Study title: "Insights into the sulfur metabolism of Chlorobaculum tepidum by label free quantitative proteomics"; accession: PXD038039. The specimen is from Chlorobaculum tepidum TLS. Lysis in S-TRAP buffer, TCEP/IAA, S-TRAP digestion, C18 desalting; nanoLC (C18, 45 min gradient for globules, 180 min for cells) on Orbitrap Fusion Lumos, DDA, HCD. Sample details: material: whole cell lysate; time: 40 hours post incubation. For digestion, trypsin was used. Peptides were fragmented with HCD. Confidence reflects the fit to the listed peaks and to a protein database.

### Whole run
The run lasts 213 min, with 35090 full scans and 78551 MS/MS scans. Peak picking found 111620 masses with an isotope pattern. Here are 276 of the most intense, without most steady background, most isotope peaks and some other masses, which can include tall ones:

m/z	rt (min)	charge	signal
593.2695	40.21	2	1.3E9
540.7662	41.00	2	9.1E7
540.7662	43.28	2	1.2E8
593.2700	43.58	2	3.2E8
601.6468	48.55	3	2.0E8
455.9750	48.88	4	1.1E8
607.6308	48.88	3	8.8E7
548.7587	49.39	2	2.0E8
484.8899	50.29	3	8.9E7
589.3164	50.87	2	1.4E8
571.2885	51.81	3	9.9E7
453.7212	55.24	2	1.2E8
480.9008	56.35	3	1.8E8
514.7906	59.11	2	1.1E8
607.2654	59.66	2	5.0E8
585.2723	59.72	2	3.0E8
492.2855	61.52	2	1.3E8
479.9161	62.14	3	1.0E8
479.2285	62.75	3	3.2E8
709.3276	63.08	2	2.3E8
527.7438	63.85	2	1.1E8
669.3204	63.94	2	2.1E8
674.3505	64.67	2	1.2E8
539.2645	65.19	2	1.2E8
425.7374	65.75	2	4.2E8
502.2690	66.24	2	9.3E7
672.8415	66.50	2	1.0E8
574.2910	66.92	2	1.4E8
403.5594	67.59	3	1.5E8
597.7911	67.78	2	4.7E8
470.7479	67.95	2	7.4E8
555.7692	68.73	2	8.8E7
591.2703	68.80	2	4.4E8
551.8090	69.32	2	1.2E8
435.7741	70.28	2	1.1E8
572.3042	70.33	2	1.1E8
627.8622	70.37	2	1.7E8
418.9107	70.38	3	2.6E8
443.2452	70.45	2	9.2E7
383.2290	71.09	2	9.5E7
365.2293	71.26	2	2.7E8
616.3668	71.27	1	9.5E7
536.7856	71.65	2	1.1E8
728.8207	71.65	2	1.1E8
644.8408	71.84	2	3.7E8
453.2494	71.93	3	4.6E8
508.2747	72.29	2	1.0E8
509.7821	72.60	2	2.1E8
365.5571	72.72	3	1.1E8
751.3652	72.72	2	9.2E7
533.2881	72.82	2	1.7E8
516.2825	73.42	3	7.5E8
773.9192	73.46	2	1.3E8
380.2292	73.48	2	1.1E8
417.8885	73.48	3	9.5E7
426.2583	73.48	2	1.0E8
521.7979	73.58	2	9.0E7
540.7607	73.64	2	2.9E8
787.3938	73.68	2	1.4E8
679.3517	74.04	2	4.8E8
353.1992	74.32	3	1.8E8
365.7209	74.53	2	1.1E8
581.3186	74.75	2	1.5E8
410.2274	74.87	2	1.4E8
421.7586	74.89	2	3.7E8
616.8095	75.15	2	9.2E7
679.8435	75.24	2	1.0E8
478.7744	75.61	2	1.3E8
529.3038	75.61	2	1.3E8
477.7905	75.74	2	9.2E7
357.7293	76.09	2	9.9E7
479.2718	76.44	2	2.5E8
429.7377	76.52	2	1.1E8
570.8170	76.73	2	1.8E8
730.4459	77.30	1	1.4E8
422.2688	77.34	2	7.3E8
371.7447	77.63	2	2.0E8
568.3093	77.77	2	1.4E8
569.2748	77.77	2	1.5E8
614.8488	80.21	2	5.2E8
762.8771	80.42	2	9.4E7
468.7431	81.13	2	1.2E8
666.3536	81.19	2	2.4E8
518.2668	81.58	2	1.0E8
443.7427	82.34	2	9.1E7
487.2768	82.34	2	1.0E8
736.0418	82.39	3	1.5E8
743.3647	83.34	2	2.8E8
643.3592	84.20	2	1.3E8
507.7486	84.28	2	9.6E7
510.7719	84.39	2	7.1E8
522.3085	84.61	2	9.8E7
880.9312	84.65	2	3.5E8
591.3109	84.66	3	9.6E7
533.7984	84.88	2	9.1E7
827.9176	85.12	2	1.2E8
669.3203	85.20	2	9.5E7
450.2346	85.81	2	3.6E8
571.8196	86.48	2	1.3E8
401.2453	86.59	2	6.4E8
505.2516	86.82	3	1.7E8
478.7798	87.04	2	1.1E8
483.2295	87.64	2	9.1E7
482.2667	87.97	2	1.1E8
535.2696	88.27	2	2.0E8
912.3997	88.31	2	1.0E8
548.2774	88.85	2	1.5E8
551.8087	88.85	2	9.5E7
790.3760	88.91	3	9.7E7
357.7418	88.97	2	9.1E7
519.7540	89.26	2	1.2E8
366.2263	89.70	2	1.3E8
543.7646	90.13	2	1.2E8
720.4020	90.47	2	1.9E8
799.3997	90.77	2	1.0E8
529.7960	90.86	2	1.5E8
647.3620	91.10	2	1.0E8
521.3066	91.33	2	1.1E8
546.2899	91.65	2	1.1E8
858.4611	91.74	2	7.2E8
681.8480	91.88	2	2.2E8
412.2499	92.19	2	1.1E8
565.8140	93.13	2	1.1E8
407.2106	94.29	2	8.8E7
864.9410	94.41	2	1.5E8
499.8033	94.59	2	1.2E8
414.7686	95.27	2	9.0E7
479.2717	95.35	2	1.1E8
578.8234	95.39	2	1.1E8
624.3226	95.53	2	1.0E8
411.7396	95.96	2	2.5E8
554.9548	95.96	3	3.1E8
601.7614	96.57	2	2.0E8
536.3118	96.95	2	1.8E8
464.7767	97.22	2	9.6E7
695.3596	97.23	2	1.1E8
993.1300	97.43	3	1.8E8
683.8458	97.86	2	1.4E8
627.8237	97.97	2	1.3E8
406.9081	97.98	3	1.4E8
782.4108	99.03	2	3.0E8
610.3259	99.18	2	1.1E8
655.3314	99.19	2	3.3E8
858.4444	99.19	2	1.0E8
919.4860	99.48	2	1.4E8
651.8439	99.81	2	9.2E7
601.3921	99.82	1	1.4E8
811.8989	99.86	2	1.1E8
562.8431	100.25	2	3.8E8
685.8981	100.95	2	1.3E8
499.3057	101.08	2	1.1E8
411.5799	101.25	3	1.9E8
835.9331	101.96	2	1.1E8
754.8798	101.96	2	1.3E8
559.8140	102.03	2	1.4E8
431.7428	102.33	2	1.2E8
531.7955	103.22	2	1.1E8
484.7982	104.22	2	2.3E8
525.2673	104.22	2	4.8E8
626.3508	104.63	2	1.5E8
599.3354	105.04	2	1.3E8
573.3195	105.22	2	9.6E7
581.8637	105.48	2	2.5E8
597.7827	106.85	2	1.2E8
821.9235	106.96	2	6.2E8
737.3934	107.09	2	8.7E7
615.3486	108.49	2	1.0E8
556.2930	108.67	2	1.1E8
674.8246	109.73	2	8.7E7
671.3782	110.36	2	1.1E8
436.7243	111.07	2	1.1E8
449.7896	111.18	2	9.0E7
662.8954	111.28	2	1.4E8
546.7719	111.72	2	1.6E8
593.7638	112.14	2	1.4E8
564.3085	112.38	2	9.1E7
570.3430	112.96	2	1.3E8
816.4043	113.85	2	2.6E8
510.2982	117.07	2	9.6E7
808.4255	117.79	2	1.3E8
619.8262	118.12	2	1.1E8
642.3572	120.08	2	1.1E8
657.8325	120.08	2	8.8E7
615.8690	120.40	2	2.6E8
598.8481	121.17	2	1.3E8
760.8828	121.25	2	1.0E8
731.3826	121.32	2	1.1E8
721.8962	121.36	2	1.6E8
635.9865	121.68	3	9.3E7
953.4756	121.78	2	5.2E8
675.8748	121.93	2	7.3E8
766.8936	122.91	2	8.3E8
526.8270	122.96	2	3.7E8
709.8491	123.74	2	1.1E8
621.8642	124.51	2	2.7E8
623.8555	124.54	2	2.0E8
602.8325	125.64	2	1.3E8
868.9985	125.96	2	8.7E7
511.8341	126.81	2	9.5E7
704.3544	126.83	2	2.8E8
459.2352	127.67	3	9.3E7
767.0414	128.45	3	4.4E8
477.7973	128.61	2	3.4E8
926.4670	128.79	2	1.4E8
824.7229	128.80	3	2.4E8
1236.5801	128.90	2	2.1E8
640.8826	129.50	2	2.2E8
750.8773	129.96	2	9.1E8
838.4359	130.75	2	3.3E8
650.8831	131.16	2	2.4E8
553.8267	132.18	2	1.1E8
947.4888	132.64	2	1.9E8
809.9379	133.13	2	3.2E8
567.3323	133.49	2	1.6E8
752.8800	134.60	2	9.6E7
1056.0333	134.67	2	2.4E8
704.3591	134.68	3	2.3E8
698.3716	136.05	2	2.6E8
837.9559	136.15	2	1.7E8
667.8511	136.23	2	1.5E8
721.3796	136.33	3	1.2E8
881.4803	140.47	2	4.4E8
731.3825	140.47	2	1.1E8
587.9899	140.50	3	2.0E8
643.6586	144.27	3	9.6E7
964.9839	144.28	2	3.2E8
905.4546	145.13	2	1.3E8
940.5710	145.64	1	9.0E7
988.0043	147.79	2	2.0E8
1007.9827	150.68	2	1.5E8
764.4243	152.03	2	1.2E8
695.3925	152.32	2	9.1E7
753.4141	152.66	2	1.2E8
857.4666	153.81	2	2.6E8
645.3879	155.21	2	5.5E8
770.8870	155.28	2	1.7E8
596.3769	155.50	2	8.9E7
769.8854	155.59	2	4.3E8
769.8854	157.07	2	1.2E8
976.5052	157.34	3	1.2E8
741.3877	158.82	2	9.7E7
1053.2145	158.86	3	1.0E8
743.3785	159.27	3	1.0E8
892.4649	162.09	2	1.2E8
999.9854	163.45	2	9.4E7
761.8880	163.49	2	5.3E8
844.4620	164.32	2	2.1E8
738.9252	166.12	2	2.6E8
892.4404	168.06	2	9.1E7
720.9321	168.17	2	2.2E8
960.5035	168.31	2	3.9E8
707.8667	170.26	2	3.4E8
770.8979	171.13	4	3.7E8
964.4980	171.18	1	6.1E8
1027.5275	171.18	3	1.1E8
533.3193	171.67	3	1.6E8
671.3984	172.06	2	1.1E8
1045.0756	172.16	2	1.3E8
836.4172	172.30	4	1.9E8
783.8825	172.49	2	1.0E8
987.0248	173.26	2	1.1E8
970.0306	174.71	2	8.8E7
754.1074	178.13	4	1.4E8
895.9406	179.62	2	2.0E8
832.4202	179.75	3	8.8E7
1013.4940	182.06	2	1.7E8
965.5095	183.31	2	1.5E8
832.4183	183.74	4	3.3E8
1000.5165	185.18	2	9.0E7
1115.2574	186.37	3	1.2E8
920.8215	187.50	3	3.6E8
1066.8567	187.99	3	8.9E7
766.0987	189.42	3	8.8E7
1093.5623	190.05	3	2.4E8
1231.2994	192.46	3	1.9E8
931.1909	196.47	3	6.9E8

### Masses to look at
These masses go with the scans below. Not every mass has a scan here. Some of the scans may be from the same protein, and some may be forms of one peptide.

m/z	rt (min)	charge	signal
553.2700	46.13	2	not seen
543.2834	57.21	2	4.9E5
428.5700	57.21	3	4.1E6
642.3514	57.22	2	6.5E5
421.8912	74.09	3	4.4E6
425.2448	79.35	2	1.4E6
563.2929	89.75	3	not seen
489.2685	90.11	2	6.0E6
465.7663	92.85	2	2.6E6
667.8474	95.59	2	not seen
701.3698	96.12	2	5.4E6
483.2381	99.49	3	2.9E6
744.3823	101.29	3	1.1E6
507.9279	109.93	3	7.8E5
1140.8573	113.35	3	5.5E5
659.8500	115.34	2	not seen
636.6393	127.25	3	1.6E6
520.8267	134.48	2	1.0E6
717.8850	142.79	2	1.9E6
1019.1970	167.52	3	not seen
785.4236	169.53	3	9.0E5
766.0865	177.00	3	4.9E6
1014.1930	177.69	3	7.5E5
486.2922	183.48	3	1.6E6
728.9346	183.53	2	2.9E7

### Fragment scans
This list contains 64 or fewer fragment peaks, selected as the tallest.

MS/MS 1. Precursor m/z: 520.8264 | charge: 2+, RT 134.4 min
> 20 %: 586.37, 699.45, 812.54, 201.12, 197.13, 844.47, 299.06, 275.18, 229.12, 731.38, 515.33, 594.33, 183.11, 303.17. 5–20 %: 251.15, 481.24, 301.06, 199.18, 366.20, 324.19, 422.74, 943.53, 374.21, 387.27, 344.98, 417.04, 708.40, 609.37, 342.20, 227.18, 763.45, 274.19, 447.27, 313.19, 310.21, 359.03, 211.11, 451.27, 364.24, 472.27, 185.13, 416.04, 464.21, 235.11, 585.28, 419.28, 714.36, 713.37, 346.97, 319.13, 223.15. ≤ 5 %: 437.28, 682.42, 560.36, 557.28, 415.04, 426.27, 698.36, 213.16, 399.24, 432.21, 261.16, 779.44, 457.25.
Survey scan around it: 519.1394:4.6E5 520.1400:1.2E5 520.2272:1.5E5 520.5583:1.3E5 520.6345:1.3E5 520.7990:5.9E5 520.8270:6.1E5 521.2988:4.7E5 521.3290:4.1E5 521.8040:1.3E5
Matches: {"EVLLAQLVR": 0.99}
Source protein: Type III restriction enzyme, res subunit (CT1730, Q8KBQ4)
Interpreted peaks: int(LA) = 185.13, int(LL-CO) = 199.18, a2+ = 201.12, b2-H2O+ = 211.11, int(VL) = 213.16, int(LL) = 227.18, b2+ = 229.12, y2+ = 274.19, int(LAQ) = 313.19, b3-H2O+ = 324.19, b3+ = 342.20, y3+ = 387.27, int(LLAQ) = 426.27, b4-H2O+ = 437.28, y4+ = 515.33, y5+ = 586.37, y6-NH3+ = 682.42, y6+ = 699.45, y7+ = 812.54

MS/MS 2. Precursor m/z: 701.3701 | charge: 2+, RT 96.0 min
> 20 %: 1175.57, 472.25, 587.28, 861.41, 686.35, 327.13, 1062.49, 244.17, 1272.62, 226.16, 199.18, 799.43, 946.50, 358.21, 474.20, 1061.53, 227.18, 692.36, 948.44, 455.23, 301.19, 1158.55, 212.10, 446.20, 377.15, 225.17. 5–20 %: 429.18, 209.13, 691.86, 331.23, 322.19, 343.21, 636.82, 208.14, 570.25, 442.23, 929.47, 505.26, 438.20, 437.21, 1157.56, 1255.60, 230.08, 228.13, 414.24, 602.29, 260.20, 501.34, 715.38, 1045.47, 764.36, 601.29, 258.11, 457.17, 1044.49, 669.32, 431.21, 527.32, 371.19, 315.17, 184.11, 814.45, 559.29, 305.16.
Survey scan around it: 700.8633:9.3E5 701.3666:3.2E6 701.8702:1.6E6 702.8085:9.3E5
Matches: {"LIINSPYEEPAR": 0.99}
Source protein: Type III restriction enzyme, res subunit (CT1730, Q8KBQ4)
Interpreted peaks: a2+ = 199.18, b2+ = 227.18, int(INS) = 315.17, y3+ = 343.21, y7++ = 431.21, y4-NH3+ = 455.23, y4+ = 472.25, y5+ = 601.29, y6+ = 764.36, y7+ = 861.41, y8+ = 948.44, y9-NH3+ = 1045.47, y9+ = 1062.49, y10-H2O+ = 1157.56, y10-NH3+ = 1158.55, y10+ = 1175.57

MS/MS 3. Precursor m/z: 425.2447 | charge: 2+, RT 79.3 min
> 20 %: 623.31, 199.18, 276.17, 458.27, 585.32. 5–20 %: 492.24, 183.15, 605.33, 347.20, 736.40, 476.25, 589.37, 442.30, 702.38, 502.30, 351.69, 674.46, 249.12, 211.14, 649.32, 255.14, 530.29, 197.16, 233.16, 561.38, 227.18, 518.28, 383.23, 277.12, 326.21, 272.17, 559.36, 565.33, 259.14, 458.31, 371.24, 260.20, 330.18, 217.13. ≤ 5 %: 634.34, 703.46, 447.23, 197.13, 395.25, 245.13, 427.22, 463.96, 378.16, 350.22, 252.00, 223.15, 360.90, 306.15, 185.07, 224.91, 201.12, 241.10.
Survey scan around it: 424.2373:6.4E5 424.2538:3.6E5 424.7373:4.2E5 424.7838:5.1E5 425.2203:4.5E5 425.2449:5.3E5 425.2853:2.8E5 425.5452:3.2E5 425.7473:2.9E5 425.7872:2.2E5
Matches: {"IIFETAR": 0.95}
Source protein: Type III restriction enzyme, res subunit (CT1730, Q8KBQ4)
Interpreted peaks: a2+ = 199.18, b2+ = 227.18, y3-NH3+ = 330.18, y3+ = 347.20, int(FET) = 378.16, y4+ = 476.25, y5+ = 623.31, y6+ = 736.40

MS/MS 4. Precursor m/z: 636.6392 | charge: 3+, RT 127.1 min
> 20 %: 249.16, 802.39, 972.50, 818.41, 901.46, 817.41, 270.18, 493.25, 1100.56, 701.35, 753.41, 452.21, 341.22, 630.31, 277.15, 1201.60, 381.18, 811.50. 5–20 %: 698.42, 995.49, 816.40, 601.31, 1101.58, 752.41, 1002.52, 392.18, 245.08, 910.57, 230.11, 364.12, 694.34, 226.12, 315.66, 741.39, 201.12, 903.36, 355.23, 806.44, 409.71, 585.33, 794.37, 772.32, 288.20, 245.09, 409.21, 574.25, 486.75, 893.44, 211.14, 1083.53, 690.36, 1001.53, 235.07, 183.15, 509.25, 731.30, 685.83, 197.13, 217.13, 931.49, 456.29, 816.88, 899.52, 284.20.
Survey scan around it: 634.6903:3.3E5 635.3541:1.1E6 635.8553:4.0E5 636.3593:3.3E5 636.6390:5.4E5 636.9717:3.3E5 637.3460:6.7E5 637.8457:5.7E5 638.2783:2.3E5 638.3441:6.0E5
Matches: {"YLDEWTQAVTAHGGFGR": 0.99}
Source protein: Type III restriction enzyme, res subunit (CT1730, Q8KBQ4)
Interpreted peaks: int(VT) = 201.12, int(TQ) = 230.11, int(DE) = 245.08, a2+ = 249.16, b2+ = 277.15, y6++ = 315.66, b3+ = 392.18, y10++ = 486.75, y5+ = 493.25, y12++ = 601.31, y6+ = 630.31, y13-NH3++ = 685.83, y13++ = 694.34, y7+ = 701.35, y8+ = 802.39, y9+ = 901.46, y10+ = 972.50, y11-NH3+ = 1083.53, y11+ = 1100.56, y12+ = 1201.60
Apparently also in the isolation window: M[+15.9949]SEVLLEALPR/2 at m/z 637.35, with b2+ = 235.07, b3+ = 364.12, y4+ = 456.29, y5+ = 585.33, y6+ = 698.42, y7+ = 811.50, y8+ = 910.57, b9+ = 1002.52

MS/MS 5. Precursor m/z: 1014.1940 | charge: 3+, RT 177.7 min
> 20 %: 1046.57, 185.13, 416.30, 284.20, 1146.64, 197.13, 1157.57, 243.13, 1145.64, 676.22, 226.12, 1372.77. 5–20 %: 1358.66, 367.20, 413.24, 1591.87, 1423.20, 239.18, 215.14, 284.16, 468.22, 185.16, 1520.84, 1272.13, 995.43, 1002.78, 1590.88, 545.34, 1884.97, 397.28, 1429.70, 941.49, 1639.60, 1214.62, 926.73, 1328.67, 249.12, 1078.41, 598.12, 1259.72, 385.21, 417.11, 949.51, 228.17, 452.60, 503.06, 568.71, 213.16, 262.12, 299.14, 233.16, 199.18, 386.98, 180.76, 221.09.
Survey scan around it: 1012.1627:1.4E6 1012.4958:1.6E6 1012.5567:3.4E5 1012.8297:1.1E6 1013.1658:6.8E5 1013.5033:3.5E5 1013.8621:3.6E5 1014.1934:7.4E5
Matches: {"LAVLEPAGAGNYYEAFNIVPSSMLDKLR as its M+2 isotope": 0.85}
Source protein: Type III restriction enzyme, res subunit (CT1730, Q8KBQ4)
Interpreted peaks: b2+ = 185.13, int(PAG) = 226.12, int(VPS) = 284.16, b3+ = 284.20, b4+ = 397.28, int(AVLE) = 413.24, y3+ = 416.30, int(PAGAGN) = 468.22, y8+ = 949.51, y9+ = 1046.57, y10+ = 1145.64, y10+ 13C = 1146.64, y12+ = 1372.77, y14+ = 1590.88, y14+ 13C = 1591.87

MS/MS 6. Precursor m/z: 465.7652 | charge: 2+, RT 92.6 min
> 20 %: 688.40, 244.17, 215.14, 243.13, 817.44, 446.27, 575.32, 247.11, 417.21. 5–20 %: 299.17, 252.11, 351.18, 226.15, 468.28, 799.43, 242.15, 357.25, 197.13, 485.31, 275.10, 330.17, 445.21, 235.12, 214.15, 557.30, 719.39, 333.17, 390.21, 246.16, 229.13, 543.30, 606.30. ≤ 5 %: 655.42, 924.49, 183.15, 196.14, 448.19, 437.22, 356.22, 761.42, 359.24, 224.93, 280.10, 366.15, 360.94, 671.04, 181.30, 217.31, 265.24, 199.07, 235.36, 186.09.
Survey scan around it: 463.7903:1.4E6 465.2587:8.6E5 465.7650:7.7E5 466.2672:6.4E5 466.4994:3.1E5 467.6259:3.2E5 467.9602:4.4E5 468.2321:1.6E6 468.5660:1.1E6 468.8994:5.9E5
Matches: {"IELESLAR": 0.99}
Source protein: Type III restriction enzyme, res subunit (CT1730, Q8KBQ4)
Interpreted peaks: a2+ = 215.14, y2-NH3+ = 229.13, b2+ = 243.13, y2+ = 246.16, int(LES) = 330.17, b3+ = 356.22, y3+ = 359.24, y4+ = 446.27, y5-H2O+ = 557.30, y5+ = 575.32, y6+ = 688.40, y7-H2O+ = 799.43, y7+ = 817.44

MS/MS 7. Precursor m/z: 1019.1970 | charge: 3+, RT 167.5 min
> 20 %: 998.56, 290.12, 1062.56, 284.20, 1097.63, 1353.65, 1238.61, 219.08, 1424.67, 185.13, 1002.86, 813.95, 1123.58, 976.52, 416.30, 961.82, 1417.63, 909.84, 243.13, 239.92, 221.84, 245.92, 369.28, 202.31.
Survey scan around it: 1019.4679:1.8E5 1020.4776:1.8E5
Matches: {"LAVLEPAGAGNYYEAFNIVPSSM[+15.9949]LDKLR as its M+1 isotope": 0.55}
Source protein: Type III restriction enzyme, res subunit (CT1730, Q8KBQ4), if the peptide is right
Interpreted peaks: b2+ = 185.13, b3+ = 284.20, y3+ = 416.30, b11-NH3+ = 976.52, y9-CH4SO+ = 998.56, y9+ = 1062.56, y10-CH4SO+ = 1097.63

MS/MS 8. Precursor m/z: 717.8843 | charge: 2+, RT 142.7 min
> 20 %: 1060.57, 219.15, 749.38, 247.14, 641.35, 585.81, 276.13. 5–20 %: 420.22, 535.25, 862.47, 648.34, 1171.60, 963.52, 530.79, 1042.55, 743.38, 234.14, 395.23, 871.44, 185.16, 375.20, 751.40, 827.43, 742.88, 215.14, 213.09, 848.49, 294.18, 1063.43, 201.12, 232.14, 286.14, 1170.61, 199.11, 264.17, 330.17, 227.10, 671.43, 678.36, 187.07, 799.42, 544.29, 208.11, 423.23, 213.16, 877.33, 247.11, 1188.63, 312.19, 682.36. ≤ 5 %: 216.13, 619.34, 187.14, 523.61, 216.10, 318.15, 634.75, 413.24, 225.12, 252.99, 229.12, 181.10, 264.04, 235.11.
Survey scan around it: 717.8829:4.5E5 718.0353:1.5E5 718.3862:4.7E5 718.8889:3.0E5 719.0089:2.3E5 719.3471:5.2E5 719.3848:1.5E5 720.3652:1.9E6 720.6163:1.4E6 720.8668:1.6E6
Matches: {"VFQPTLTLDWSK": 0.99}
Source protein: Type III restriction enzyme, res subunit (CT1730, Q8KBQ4)
Interpreted peaks: int(PT-H2O) = 181.10, int(TL-CO) = 187.14, int(PT) = 199.11, int(LD-CO) = 201.12, int(TL) = 215.14, y2-H2O+ = 216.13, a2+ = 219.15, int(LD) = 229.12, y2+ = 234.14, b2+ = 247.14, int(FQ) = 276.13, int(PTL-H2O) = 294.18, int(PTL) = 312.19, int(TLD) = 330.17, b3+ = 375.20, int(PTLT) = 413.24, y3+ = 420.22, y7-NH3++ = 423.23, y9++ = 530.79, y4+ = 535.25, y10-H2O++ = 585.81, int(PTLTLD) = 641.35, y5+ = 648.34, y6+ = 749.38, y7+ = 862.47, y8+ = 963.52, y9-H2O+ = 1042.55, y9+ = 1060.57, y10-H2O+ = 1170.61, y10-NH3+ = 1171.60, y10+ = 1188.63

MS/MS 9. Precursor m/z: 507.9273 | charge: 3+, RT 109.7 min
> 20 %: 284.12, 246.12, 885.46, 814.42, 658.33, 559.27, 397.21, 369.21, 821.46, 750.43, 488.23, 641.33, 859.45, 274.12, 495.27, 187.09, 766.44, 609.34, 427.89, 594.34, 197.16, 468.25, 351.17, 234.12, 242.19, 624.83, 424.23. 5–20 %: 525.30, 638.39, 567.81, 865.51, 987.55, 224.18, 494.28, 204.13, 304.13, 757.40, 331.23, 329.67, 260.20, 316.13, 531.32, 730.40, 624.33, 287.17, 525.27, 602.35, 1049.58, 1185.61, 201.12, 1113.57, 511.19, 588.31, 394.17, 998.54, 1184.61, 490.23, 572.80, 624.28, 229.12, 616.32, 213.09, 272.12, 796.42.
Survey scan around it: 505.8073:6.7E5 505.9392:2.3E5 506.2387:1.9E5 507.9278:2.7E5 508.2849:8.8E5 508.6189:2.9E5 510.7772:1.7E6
Matches: {"SWNFKEQAAEALK": 0.99}
Source protein: Acetyl-coenzyme A carboxylase carboxyl transferase subunit alpha (accA, Q8KG09)
Interpreted peaks: a2+ = 246.12, y2+ = 260.20, b2+ = 274.12, y3+ = 331.23, y9++ = 494.28, y5+ = 531.32, y10++ = 567.81, y6+ = 602.35, y11-NH3++ = 616.32, y11++ = 624.83, y7+ = 730.40, y8+ = 859.45, y9+ = 987.55
Apparently also in the isolation window: KLPADIAGVVAHGM[+15.9949]K/3 at m/z 508.29, with b2+ = 242.19, y3+ = 351.17, y4+ = 488.23, b5+ = 525.30, y5+ = 559.27, b6+ = 638.39, y6+ = 658.33, y7+ = 757.40, b8+ = 766.44, y8+ = 814.42, b9+ = 865.51, y9+ = 885.46, y10+ = 998.54, y11+ = 1113.57, y12+ = 1184.61

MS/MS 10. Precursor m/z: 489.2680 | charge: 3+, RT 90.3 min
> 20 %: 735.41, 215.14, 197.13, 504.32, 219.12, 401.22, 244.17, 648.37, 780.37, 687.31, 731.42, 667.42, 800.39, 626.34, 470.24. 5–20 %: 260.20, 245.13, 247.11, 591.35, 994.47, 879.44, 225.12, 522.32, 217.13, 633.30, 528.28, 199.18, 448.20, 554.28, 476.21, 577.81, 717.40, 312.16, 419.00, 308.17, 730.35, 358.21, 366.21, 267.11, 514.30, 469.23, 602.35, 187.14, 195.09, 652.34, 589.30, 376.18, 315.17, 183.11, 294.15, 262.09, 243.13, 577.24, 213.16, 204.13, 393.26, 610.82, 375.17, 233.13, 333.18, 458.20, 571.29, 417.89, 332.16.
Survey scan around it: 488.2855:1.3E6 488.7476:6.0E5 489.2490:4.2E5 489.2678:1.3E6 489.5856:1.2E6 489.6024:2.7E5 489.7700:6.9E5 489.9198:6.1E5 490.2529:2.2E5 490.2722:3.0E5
Matches: {"LTPVFDRDHPIR": 0.90}
Source protein: Type III restriction enzyme, res subunit (CT1730, Q8KBQ4)
Interpreted peaks: a2+ = 187.14, b2-H2O+ = 197.13, b2+ = 215.14, y10+++ = 417.89, y4+ = 522.32, y8++ = 528.28, y9++ = 577.81, y10++ = 626.34
Apparently also in the isolation window: ELSGSPFIK/2 at m/z 489.27, with b2+ = 243.13, y2+ = 260.20, y4+ = 504.32, y5+ = 591.35, y6+ = 648.37, y7+ = 735.41

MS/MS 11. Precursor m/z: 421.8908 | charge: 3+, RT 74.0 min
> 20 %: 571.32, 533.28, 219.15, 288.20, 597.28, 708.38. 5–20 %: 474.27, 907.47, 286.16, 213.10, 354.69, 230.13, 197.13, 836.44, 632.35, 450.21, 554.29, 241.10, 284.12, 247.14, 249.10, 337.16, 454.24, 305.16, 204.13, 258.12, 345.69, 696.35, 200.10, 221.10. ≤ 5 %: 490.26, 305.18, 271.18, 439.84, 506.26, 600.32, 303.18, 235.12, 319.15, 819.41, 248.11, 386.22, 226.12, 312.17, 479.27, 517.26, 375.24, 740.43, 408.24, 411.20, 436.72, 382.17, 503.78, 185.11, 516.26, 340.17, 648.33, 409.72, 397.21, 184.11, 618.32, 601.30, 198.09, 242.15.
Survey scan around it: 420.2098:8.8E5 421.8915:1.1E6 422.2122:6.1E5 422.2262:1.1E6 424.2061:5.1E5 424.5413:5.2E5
Matches: {"WAVAQHPGEIR": 0.99}
Source protein: Type III restriction enzyme, res subunit (CT1730, Q8KBQ4)
Interpreted peaks: int(AQ) = 200.10, a2+ = 230.13, int(HP) = 235.12, int(AVA) = 242.15, b2+ = 258.12, y2-NH3+ = 271.18, int(PGE) = 284.12, y5++ = 286.16, y2+ = 288.20, int(AQH) = 337.16, y6-H2O++ = 345.69, y6++ = 354.69, int(PGEI) = 397.21, y7-H2O++ = 409.72, y8++ = 454.24, y4+ = 474.27, y9++ = 503.78, y5-NH3+ = 554.29, y5+ = 571.32, y6+ = 708.38, y7-NH3+ = 819.41, y7+ = 836.44, y8+ = 907.47

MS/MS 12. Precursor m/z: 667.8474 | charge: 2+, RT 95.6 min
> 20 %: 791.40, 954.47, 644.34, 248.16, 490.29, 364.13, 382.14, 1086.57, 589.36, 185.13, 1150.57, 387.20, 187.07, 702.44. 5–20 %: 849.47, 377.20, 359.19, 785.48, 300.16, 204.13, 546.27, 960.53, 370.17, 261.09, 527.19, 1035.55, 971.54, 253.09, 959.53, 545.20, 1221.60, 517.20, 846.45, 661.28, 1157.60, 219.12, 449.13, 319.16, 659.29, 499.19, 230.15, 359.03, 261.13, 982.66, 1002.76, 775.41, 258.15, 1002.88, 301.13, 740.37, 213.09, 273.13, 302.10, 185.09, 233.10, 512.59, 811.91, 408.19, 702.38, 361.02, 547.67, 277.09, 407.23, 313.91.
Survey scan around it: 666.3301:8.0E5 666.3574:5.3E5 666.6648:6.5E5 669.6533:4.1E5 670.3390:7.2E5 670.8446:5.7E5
Matches: {"LADGEM[+15.9949]LVLETK": 0.99}
Source protein: Type III restriction enzyme, res subunit (CT1730, Q8KBQ4)
Interpreted peaks: b2+ = 185.13, y2-H2O+ = 230.15, y2+ = 248.16, b3+ = 300.16, int(DGE) = 302.10, y3-H2O+ = 359.19, y3+ = 377.20, int(DGEM[+15.9949]) = 449.13, y4+ = 490.29, y5+ = 589.36, y6+ = 702.44, y7-CH4SO+ = 785.48, y7+ = 849.47, y9-CH4SO+ = 971.54, y9+ = 1035.55, y10-CH4SO+ = 1086.57, y10+ = 1150.57, y11-CH4SO+ = 1157.60, y11+ = 1221.60

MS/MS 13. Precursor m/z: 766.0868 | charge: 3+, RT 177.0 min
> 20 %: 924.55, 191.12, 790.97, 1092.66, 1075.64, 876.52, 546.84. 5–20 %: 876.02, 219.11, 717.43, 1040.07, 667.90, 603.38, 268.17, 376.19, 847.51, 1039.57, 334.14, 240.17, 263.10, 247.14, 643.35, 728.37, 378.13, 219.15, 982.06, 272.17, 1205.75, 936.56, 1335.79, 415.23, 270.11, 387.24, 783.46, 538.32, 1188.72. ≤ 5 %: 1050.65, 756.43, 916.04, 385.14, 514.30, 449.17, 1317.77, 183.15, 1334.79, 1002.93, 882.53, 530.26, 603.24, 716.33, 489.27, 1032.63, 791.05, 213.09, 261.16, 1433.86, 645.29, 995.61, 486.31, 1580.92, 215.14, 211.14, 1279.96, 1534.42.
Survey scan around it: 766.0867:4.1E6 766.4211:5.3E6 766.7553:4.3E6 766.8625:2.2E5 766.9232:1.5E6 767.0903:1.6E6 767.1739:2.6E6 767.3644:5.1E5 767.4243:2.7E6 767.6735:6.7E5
Matches: {"AFDDPGIFVEIPLVNQIRPR": 0.99}
Source protein: Type III restriction enzyme, res subunit (CT1730, Q8KBQ4)
Interpreted peaks: int(IP-CO) = 183.15, a2+ = 191.12, int(IP) = 211.14, int(DP) = 213.09, b2+ = 219.11, int(FV-CO) = 219.15, int(FV) = 247.14, int(IF) = 261.16, int(FD) = 263.10, int(PGI) = 268.17, int(DPG) = 270.11, y2+ = 272.17, b3+ = 334.14, int(FVE) = 376.19, int(FDD) = 378.13, int(DDPG) = 385.14, int(PGIF) = 415.23, b4+ = 449.17, int(IFVE) = 489.27, int(PGIFV) = 514.30, y9-NH3++ = 538.32, y9++ = 546.84, b6+ = 603.24, y10++ = 603.38, int(PGIFVE) = 643.35, y11++ = 667.90, b7+ = 716.33, y12++ = 717.43, y6+ = 783.46, y13++ = 790.97, y14++ = 847.51, y15++ = 876.02, y15++ 13C = 876.52, y7+ = 882.53, y16-NH3++ = 916.04, y16++ = 924.55, y17++ = 982.06, y8+ = 995.61, y18++ = 1039.57, y18++ 13C = 1040.07, y9-NH3+ = 1075.64, y9+ = 1092.66, y10-NH3+ = 1188.72, y10+ = 1205.75, y11-NH3+ = 1317.77, y11+ = 1334.79, y11+ 13C = 1335.79, y12+ = 1433.86, y13+ = 1580.92

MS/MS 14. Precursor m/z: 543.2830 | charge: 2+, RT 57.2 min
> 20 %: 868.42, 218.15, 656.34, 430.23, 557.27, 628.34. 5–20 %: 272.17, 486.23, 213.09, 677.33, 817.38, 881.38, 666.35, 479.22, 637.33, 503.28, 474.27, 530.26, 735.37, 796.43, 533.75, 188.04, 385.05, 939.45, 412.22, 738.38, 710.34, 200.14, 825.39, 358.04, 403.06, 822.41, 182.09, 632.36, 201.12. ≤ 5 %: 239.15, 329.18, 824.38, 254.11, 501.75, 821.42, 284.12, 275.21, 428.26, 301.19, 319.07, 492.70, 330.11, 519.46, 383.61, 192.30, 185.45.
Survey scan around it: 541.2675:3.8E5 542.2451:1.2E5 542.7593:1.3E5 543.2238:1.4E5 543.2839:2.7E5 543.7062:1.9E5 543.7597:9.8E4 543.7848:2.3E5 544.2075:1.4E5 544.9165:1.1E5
Matches: {"VRDDAVPDAK": 0.99}
Source protein: Type III restriction enzyme, res subunit (CT1730, Q8KBQ4)
Interpreted peaks: y2-H2O+ = 200.14, y2-NH3+ = 201.12, int(PD) = 213.09, y2+ = 218.15, b2-NH3+ = 239.15, int(PDA) = 284.12, y4-H2O+ = 412.22, y4+ = 430.23, b4+ = 486.23, b5+ = 557.27, a6+ = 628.34, b6+ = 656.34, b8+ = 868.42, b9+ = 939.45

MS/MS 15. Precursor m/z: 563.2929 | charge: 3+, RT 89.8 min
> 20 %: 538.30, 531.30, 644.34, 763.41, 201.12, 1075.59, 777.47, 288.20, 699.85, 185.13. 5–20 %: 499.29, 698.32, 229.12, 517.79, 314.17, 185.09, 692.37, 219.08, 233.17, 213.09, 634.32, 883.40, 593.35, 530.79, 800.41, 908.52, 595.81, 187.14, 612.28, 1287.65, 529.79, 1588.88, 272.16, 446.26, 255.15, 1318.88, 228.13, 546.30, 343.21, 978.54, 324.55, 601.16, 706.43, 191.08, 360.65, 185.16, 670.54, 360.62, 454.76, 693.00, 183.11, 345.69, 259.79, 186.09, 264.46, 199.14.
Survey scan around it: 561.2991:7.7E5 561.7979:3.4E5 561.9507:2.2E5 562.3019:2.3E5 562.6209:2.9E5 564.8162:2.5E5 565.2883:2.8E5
Matches: {"TAVEPDPSKAQFEIR": 0.95}
Source protein: Type III restriction enzyme, res subunit (CT1730, Q8KBQ4)
Interpreted peaks: b3+ = 272.16, y2+ = 288.20, y7++ = 446.26, y9-NH3++ = 529.79, y9++ = 538.30, y4-H2O+ = 546.30, y10++ = 595.81, y11++ = 644.34, y5+ = 692.37, y12-H2O++ = 699.85, y6+ = 763.41, y8+ = 978.54, y9+ = 1075.59

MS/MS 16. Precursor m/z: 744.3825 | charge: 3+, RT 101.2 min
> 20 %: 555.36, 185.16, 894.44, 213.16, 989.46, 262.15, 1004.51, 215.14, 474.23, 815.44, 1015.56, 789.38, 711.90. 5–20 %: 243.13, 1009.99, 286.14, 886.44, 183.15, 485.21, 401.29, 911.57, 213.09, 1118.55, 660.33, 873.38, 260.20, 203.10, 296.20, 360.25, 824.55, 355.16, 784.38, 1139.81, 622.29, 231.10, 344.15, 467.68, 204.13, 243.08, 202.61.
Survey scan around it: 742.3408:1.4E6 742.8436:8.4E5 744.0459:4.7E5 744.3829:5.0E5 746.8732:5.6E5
Matches: {"IVTEPLGGAHHNPEQMASTLK as its M+1 isotope": 0.90}
Source protein: Acetyl-coenzyme A carboxylase carboxyl transferase subunit alpha (accA, Q8KG09)
Interpreted peaks: a2+ = 185.16, b2+ = 213.16, y2+ = 260.20, b3-H2O+ = 296.20, int(PEQ) = 355.16, y15++ = 789.38, y17++ = 894.44, y9+ = 1004.51, y10+ = 1118.55

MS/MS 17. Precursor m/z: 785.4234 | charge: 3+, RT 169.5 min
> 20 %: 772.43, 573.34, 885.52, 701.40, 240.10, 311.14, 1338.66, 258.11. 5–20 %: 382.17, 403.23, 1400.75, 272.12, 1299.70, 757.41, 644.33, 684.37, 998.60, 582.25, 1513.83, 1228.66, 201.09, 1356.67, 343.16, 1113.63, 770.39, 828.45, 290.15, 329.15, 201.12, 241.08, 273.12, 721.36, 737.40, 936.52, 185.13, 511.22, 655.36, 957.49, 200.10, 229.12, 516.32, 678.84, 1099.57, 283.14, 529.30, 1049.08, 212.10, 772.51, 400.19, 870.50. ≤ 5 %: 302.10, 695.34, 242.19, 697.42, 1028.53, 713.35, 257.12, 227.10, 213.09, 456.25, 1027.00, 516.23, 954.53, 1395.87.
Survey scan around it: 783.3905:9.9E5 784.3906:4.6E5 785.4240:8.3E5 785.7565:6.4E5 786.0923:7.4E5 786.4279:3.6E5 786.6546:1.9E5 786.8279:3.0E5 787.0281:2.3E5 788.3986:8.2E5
Matches: {"EQAAEALKLTADDLLAQGIIDR": 0.99}
Source protein: Acetyl-coenzyme A carboxylase carboxyl transferase subunit alpha (accA, Q8KG09)
Interpreted peaks: int(AL) = 185.13, int(QA) = 200.10, int(AE) = 201.09, int(DL-CO) = 201.12, int(DL) = 229.12, b2-H2O+ = 240.10, b2-NH3+ = 241.08, int(LK) = 242.19, int(AQG) = 257.12, b2+ = 258.11, int(AAE) = 272.12, y2-NH3+ = 273.12, y2+ = 290.15, int(ADD) = 302.10, b3-H2O+ = 311.14, b3+ = 329.15, int(AAEA) = 343.16, b4-H2O+ = 382.17, b4+ = 400.19, y3+ = 403.23, b5-H2O+ = 511.22, y4+ = 516.32, y5+ = 573.34, b6-H2O+ = 582.25, b13++ = 678.84, y6-NH3+ = 684.37, b7-H2O+ = 695.34, y6+ = 701.40, b7+ = 713.35, y14++ = 757.41, y7+ = 772.43, y8+ = 885.52, b9-H2O+ = 936.52, b9+ = 954.53, y9+ = 998.60, y20++ = 1049.08, y10+ = 1113.63, y11+ = 1228.66, y12+ = 1299.70, b13-H2O+ = 1338.66, b13+ = 1356.67, y13+ = 1400.75, y14+ = 1513.83

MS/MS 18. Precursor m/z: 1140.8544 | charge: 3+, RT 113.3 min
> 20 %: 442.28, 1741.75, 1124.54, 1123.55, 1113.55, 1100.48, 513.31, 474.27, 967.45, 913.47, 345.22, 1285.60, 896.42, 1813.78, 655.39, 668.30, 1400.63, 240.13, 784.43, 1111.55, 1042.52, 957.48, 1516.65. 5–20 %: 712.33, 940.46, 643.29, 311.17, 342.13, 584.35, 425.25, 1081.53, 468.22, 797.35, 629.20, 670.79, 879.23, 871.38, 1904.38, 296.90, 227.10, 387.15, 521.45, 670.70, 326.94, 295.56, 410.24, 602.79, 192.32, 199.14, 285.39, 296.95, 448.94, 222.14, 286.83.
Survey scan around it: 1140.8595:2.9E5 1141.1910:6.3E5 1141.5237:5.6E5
Matches: {"VLDDAEAQEEPAAAVVAPEDDGDAEEEAAAPVAR": 0.90}
Source protein: Type III restriction enzyme, res subunit (CT1730, Q8KBQ4)
Interpreted peaks: int(VV) = 199.14, int(EP) = 227.10, int(PAA) = 240.13, int(PAAA) = 311.17, int(PED) = 342.13, y3+ = 345.22, int(QEE) = 387.15, int(PAAAV) = 410.24, y4-NH3+ = 425.25, y4+ = 442.28, y5+ = 513.31, y6+ = 584.35, int(PEDDGD) = 629.20, b6+ = 643.29, y7+ = 655.39, y8+ = 784.43, y17++ = 871.38, y9+ = 913.47, y10+ = 1042.52, b10+ = 1100.48, y11+ = 1113.55, y13+ = 1285.60, y14+ = 1400.63, y17+ = 1741.75

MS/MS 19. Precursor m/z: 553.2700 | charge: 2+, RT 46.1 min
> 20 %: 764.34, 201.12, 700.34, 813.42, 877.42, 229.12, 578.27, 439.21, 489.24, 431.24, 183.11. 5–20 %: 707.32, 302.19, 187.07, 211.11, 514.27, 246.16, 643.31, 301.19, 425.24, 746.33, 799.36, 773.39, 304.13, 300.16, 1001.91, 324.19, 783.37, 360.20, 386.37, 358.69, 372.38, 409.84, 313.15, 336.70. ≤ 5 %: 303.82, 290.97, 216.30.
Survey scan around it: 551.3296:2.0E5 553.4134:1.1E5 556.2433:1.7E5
Matches: {"EVLGEM[+15.9949]ANAR": 0.99}
Source protein: Type III restriction enzyme, res subunit (CT1730, Q8KBQ4)
Interpreted peaks: int(GE) = 187.07, a2+ = 201.12, b2-H2O+ = 211.11, b2+ = 229.12, y2+ = 246.16, int(LGE) = 300.16, b3-H2O+ = 324.19, y3+ = 360.20, y4+ = 431.24, y8++ = 439.21, y5-CH4SO+ = 514.27, y5+ = 578.27, y6-CH4SO+ = 643.31, y7-CH4SO+ = 700.34, y6+ = 707.32, y7+ = 764.34, y8-CH4SO+ = 813.42, y8+ = 877.42

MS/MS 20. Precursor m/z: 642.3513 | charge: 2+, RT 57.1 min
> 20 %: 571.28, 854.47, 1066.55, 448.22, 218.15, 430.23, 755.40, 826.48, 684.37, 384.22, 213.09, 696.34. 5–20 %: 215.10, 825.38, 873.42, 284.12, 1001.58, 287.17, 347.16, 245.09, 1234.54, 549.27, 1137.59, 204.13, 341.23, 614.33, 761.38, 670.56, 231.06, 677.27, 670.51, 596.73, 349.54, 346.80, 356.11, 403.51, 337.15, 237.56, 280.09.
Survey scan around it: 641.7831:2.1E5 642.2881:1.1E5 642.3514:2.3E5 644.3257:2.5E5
Compared with scan 14, this peptide measures about 198.14 Da heavier. The two peak together, so the shorter may have broken off the longer in the ion source. Shared peaks include scan 14's y2+ and y4+. Shifted by that mass: that scan's b4+ to 684.37 (b6+ here), b5+ to 755.40 (b7+ here), b6+ to 854.47 (b8+ here), b8+ to 1066.55 (b10+ here), b9+ to 1137.59 (b11+ here).
Matches: {"VVVRDDAVPDAK": 0.90}
Source protein: Type III restriction enzyme, res subunit (CT1730, Q8KBQ4)
Interpreted peaks: y2+ = 218.15, int(PDA) = 284.12, y4+ = 430.23, b6+ = 684.37, b7+ = 755.40, a8+ = 826.48, b8+ = 854.47, b10+ = 1066.55, b11+ = 1137.59
Apparently also in the isolation window: VDDQEFTPM[+15.9949]GK/2 at m/z 641.78, with y2+ = 204.13, b2+ = 215.10, y4+ = 448.22, y5+ = 549.27, y6+ = 696.34, y7+ = 825.38

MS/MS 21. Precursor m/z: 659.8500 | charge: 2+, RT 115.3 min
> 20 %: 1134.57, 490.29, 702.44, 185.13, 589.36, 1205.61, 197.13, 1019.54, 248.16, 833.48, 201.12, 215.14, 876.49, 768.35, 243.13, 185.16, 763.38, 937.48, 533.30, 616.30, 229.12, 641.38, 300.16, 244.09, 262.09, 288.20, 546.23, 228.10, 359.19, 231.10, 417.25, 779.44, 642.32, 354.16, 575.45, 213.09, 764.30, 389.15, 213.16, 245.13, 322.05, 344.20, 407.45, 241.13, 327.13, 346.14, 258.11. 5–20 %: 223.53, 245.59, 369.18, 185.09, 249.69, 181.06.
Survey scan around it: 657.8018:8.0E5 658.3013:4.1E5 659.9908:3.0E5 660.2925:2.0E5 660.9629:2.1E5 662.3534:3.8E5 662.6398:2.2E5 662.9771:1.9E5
Against scan 12, the neutral mass is about 15.99 Da lighter. The peaks in common include that scan's b2+, b3+, y2+, y4+, y5+ and y6+. Moved by the same mass: that scan's y7+ to 833.48, y9+ to 1019.54, y10+ to 1134.57, y11+ to 1205.61.
Matches: {"LADGEMLVLETK": 0.99}
Source protein: Type III restriction enzyme, res subunit (CT1730, Q8KBQ4)
Interpreted peaks: b2+ = 185.13, int(ADG) = 244.09, y2+ = 248.16, b3+ = 300.16, int(MLV) = 344.20, y3-H2O+ = 359.19, y7++ = 417.25, y4+ = 490.29, y5+ = 589.36, y6+ = 702.44, y7+ = 833.48, y9+ = 1019.54, y10+ = 1134.57, y11+ = 1205.61

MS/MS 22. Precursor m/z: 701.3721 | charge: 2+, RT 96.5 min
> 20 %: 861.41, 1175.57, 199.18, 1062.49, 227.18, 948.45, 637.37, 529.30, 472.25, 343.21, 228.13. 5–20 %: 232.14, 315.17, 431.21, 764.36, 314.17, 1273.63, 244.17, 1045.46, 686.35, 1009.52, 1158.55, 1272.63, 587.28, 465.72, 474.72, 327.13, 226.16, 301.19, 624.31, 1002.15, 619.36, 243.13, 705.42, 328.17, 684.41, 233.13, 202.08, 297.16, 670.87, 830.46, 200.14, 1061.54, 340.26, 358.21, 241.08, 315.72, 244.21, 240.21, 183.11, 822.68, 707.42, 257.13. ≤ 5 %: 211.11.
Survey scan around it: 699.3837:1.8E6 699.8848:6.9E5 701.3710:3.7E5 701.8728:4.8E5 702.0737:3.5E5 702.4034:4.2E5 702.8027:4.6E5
The same precursor as scan 2. Recurring here: scan 2's y3+, y4+, y6+, y7+, y7++, y8+, y9+ and y10+.
Matches: {"LIINSPYEEPAR": 0.99}
Source protein: Type III restriction enzyme, res subunit (CT1730, Q8KBQ4)
Interpreted peaks: a2+ = 199.18, int(IN-CO) = 200.14, int(NS) = 202.08, b2+ = 227.18, int(IN) = 228.13, int(INS-H2O) = 297.16, int(INS) = 315.17, b3+ = 340.26, y3+ = 343.21, y7++ = 431.21, y8-H2O++ = 465.72, y4+ = 472.25, y8++ = 474.72, y6+ = 764.36, y7+ = 861.41, y8+ = 948.45, y9-NH3+ = 1045.46, y9+ = 1062.49, y10-NH3+ = 1158.55, y10+ = 1175.57

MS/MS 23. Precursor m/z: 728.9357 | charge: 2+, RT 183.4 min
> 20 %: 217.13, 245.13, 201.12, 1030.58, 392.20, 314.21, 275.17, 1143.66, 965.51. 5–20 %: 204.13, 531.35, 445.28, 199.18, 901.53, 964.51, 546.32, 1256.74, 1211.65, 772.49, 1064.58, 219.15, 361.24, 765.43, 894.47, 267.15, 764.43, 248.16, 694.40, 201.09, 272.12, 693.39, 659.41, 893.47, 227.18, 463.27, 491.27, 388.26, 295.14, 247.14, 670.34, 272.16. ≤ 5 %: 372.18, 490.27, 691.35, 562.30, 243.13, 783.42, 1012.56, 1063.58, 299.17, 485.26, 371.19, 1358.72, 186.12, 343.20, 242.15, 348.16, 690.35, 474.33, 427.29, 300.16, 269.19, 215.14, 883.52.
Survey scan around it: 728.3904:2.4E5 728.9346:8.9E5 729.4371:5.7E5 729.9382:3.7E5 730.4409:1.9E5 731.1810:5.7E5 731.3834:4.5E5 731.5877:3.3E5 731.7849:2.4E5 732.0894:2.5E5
Matches: {"SILIEELQGLLTK": 0.99}
Source protein: Acetyl-coenzyme A carboxylase carboxyl transferase subunit alpha (accA, Q8KG09)
Interpreted peaks: b2+ = 201.12, y2+ = 248.16, int(LQG) = 299.17, b3+ = 314.21, y3+ = 361.24, int(ELQ) = 371.19, int(IEE) = 372.18, b4+ = 427.29, y4+ = 474.33, int(LIEE) = 485.26, y5+ = 531.35, y6+ = 659.41, y7+ = 772.49, y8-H2O+ = 883.52, y8+ = 901.53, y9-H2O+ = 1012.56, y9+ = 1030.58, y10+ = 1143.66, y11+ = 1256.74

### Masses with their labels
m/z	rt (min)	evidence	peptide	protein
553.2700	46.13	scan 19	EVLGEM[+15.9949]ANAR	Type III restriction enzyme, res subunit (Q8KBQ4)
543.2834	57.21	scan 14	VRDDAVPDAK	Type III restriction enzyme, res subunit (Q8KBQ4)
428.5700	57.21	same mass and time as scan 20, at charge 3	VVVRDDAVPDAK	Type III restriction enzyme, res subunit (Q8KBQ4)
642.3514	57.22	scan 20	VVVRDDAVPDAK	Type III restriction enzyme, res subunit (Q8KBQ4)
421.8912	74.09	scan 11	WAVAQHPGEIR	Type III restriction enzyme, res subunit (Q8KBQ4)
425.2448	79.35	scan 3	IIFETAR	Type III restriction enzyme, res subunit (Q8KBQ4)
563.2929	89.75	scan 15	TAVEPDPSKAQFEIR	Type III restriction enzyme, res subunit (Q8KBQ4)
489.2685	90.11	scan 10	LTPVFDRDHPIR	Type III restriction enzyme, res subunit (Q8KBQ4)
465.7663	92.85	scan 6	IELESLAR	Type III restriction enzyme, res subunit (Q8KBQ4)
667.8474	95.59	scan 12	LADGEM[+15.9949]LVLETK	Type III restriction enzyme, res subunit (Q8KBQ4)
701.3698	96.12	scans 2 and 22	LIINSPYEEPAR	Type III restriction enzyme, res subunit (Q8KBQ4)
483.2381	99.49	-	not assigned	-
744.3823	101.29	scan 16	IVTEPLGGAHHNPEQMASTLK as its M+1 isotope	accA
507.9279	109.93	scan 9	SWNFKEQAAEALK	accA
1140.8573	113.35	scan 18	VLDDAEAQEEPAAAVVAPEDDGDAEEEAAAPVAR	Type III restriction enzyme, res subunit (Q8KBQ4)
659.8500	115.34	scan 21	LADGEMLVLETK	Type III restriction enzyme, res subunit (Q8KBQ4)
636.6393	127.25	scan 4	YLDEWTQAVTAHGGFGR	Type III restriction enzyme, res subunit (Q8KBQ4)
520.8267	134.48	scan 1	EVLLAQLVR	Type III restriction enzyme, res subunit (Q8KBQ4)
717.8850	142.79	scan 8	VFQPTLTLDWSK	Type III restriction enzyme, res subunit (Q8KBQ4)
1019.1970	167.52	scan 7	LAVLEPAGAGNYYEAFNIVPSSM[+15.9949]LDKLR as its M+1 isotope (uncertain)	Type III restriction enzyme, res subunit (Q8KBQ4), if the peptide is right
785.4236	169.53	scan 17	EQAAEALKLTADDLLAQGIIDR	accA
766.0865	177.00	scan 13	AFDDPGIFVEIPLVNQIRPR	Type III restriction enzyme, res subunit (Q8KBQ4)
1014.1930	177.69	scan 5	LAVLEPAGAGNYYEAFNIVPSSMLDKLR as its M+2 isotope	Type III restriction enzyme, res subunit (Q8KBQ4)
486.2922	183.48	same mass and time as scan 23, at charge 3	SILIEELQGLLTK	accA
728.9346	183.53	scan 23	SILIEELQGLLTK	accA

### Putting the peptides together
- Scans 1, 2, 3, 4, 5, 6, 8, 10, 11, 12, 13, 14, 15, 18, 19, 20, 21 and 22: 16 peptides of Type III restriction enzyme, res subunit (CT1730, Q8KBQ4). These scans cover residues 9-20, 51-70, 192-219, 259-268, 367-378, 480-513, 628-642, 652-663, 696-703, 710-716, 731-739, 791-802, 879-890, 903-919 and 922-932 of its 945 residues. Scan 7 may belong here too.
- Scans 9, 16, 17 and 23: 4 peptides of Acetyl-coenzyme A carboxylase carboxyl transferase subunit alpha (accA, Q8KG09). These scans cover residues 252-312 of its 334 residues.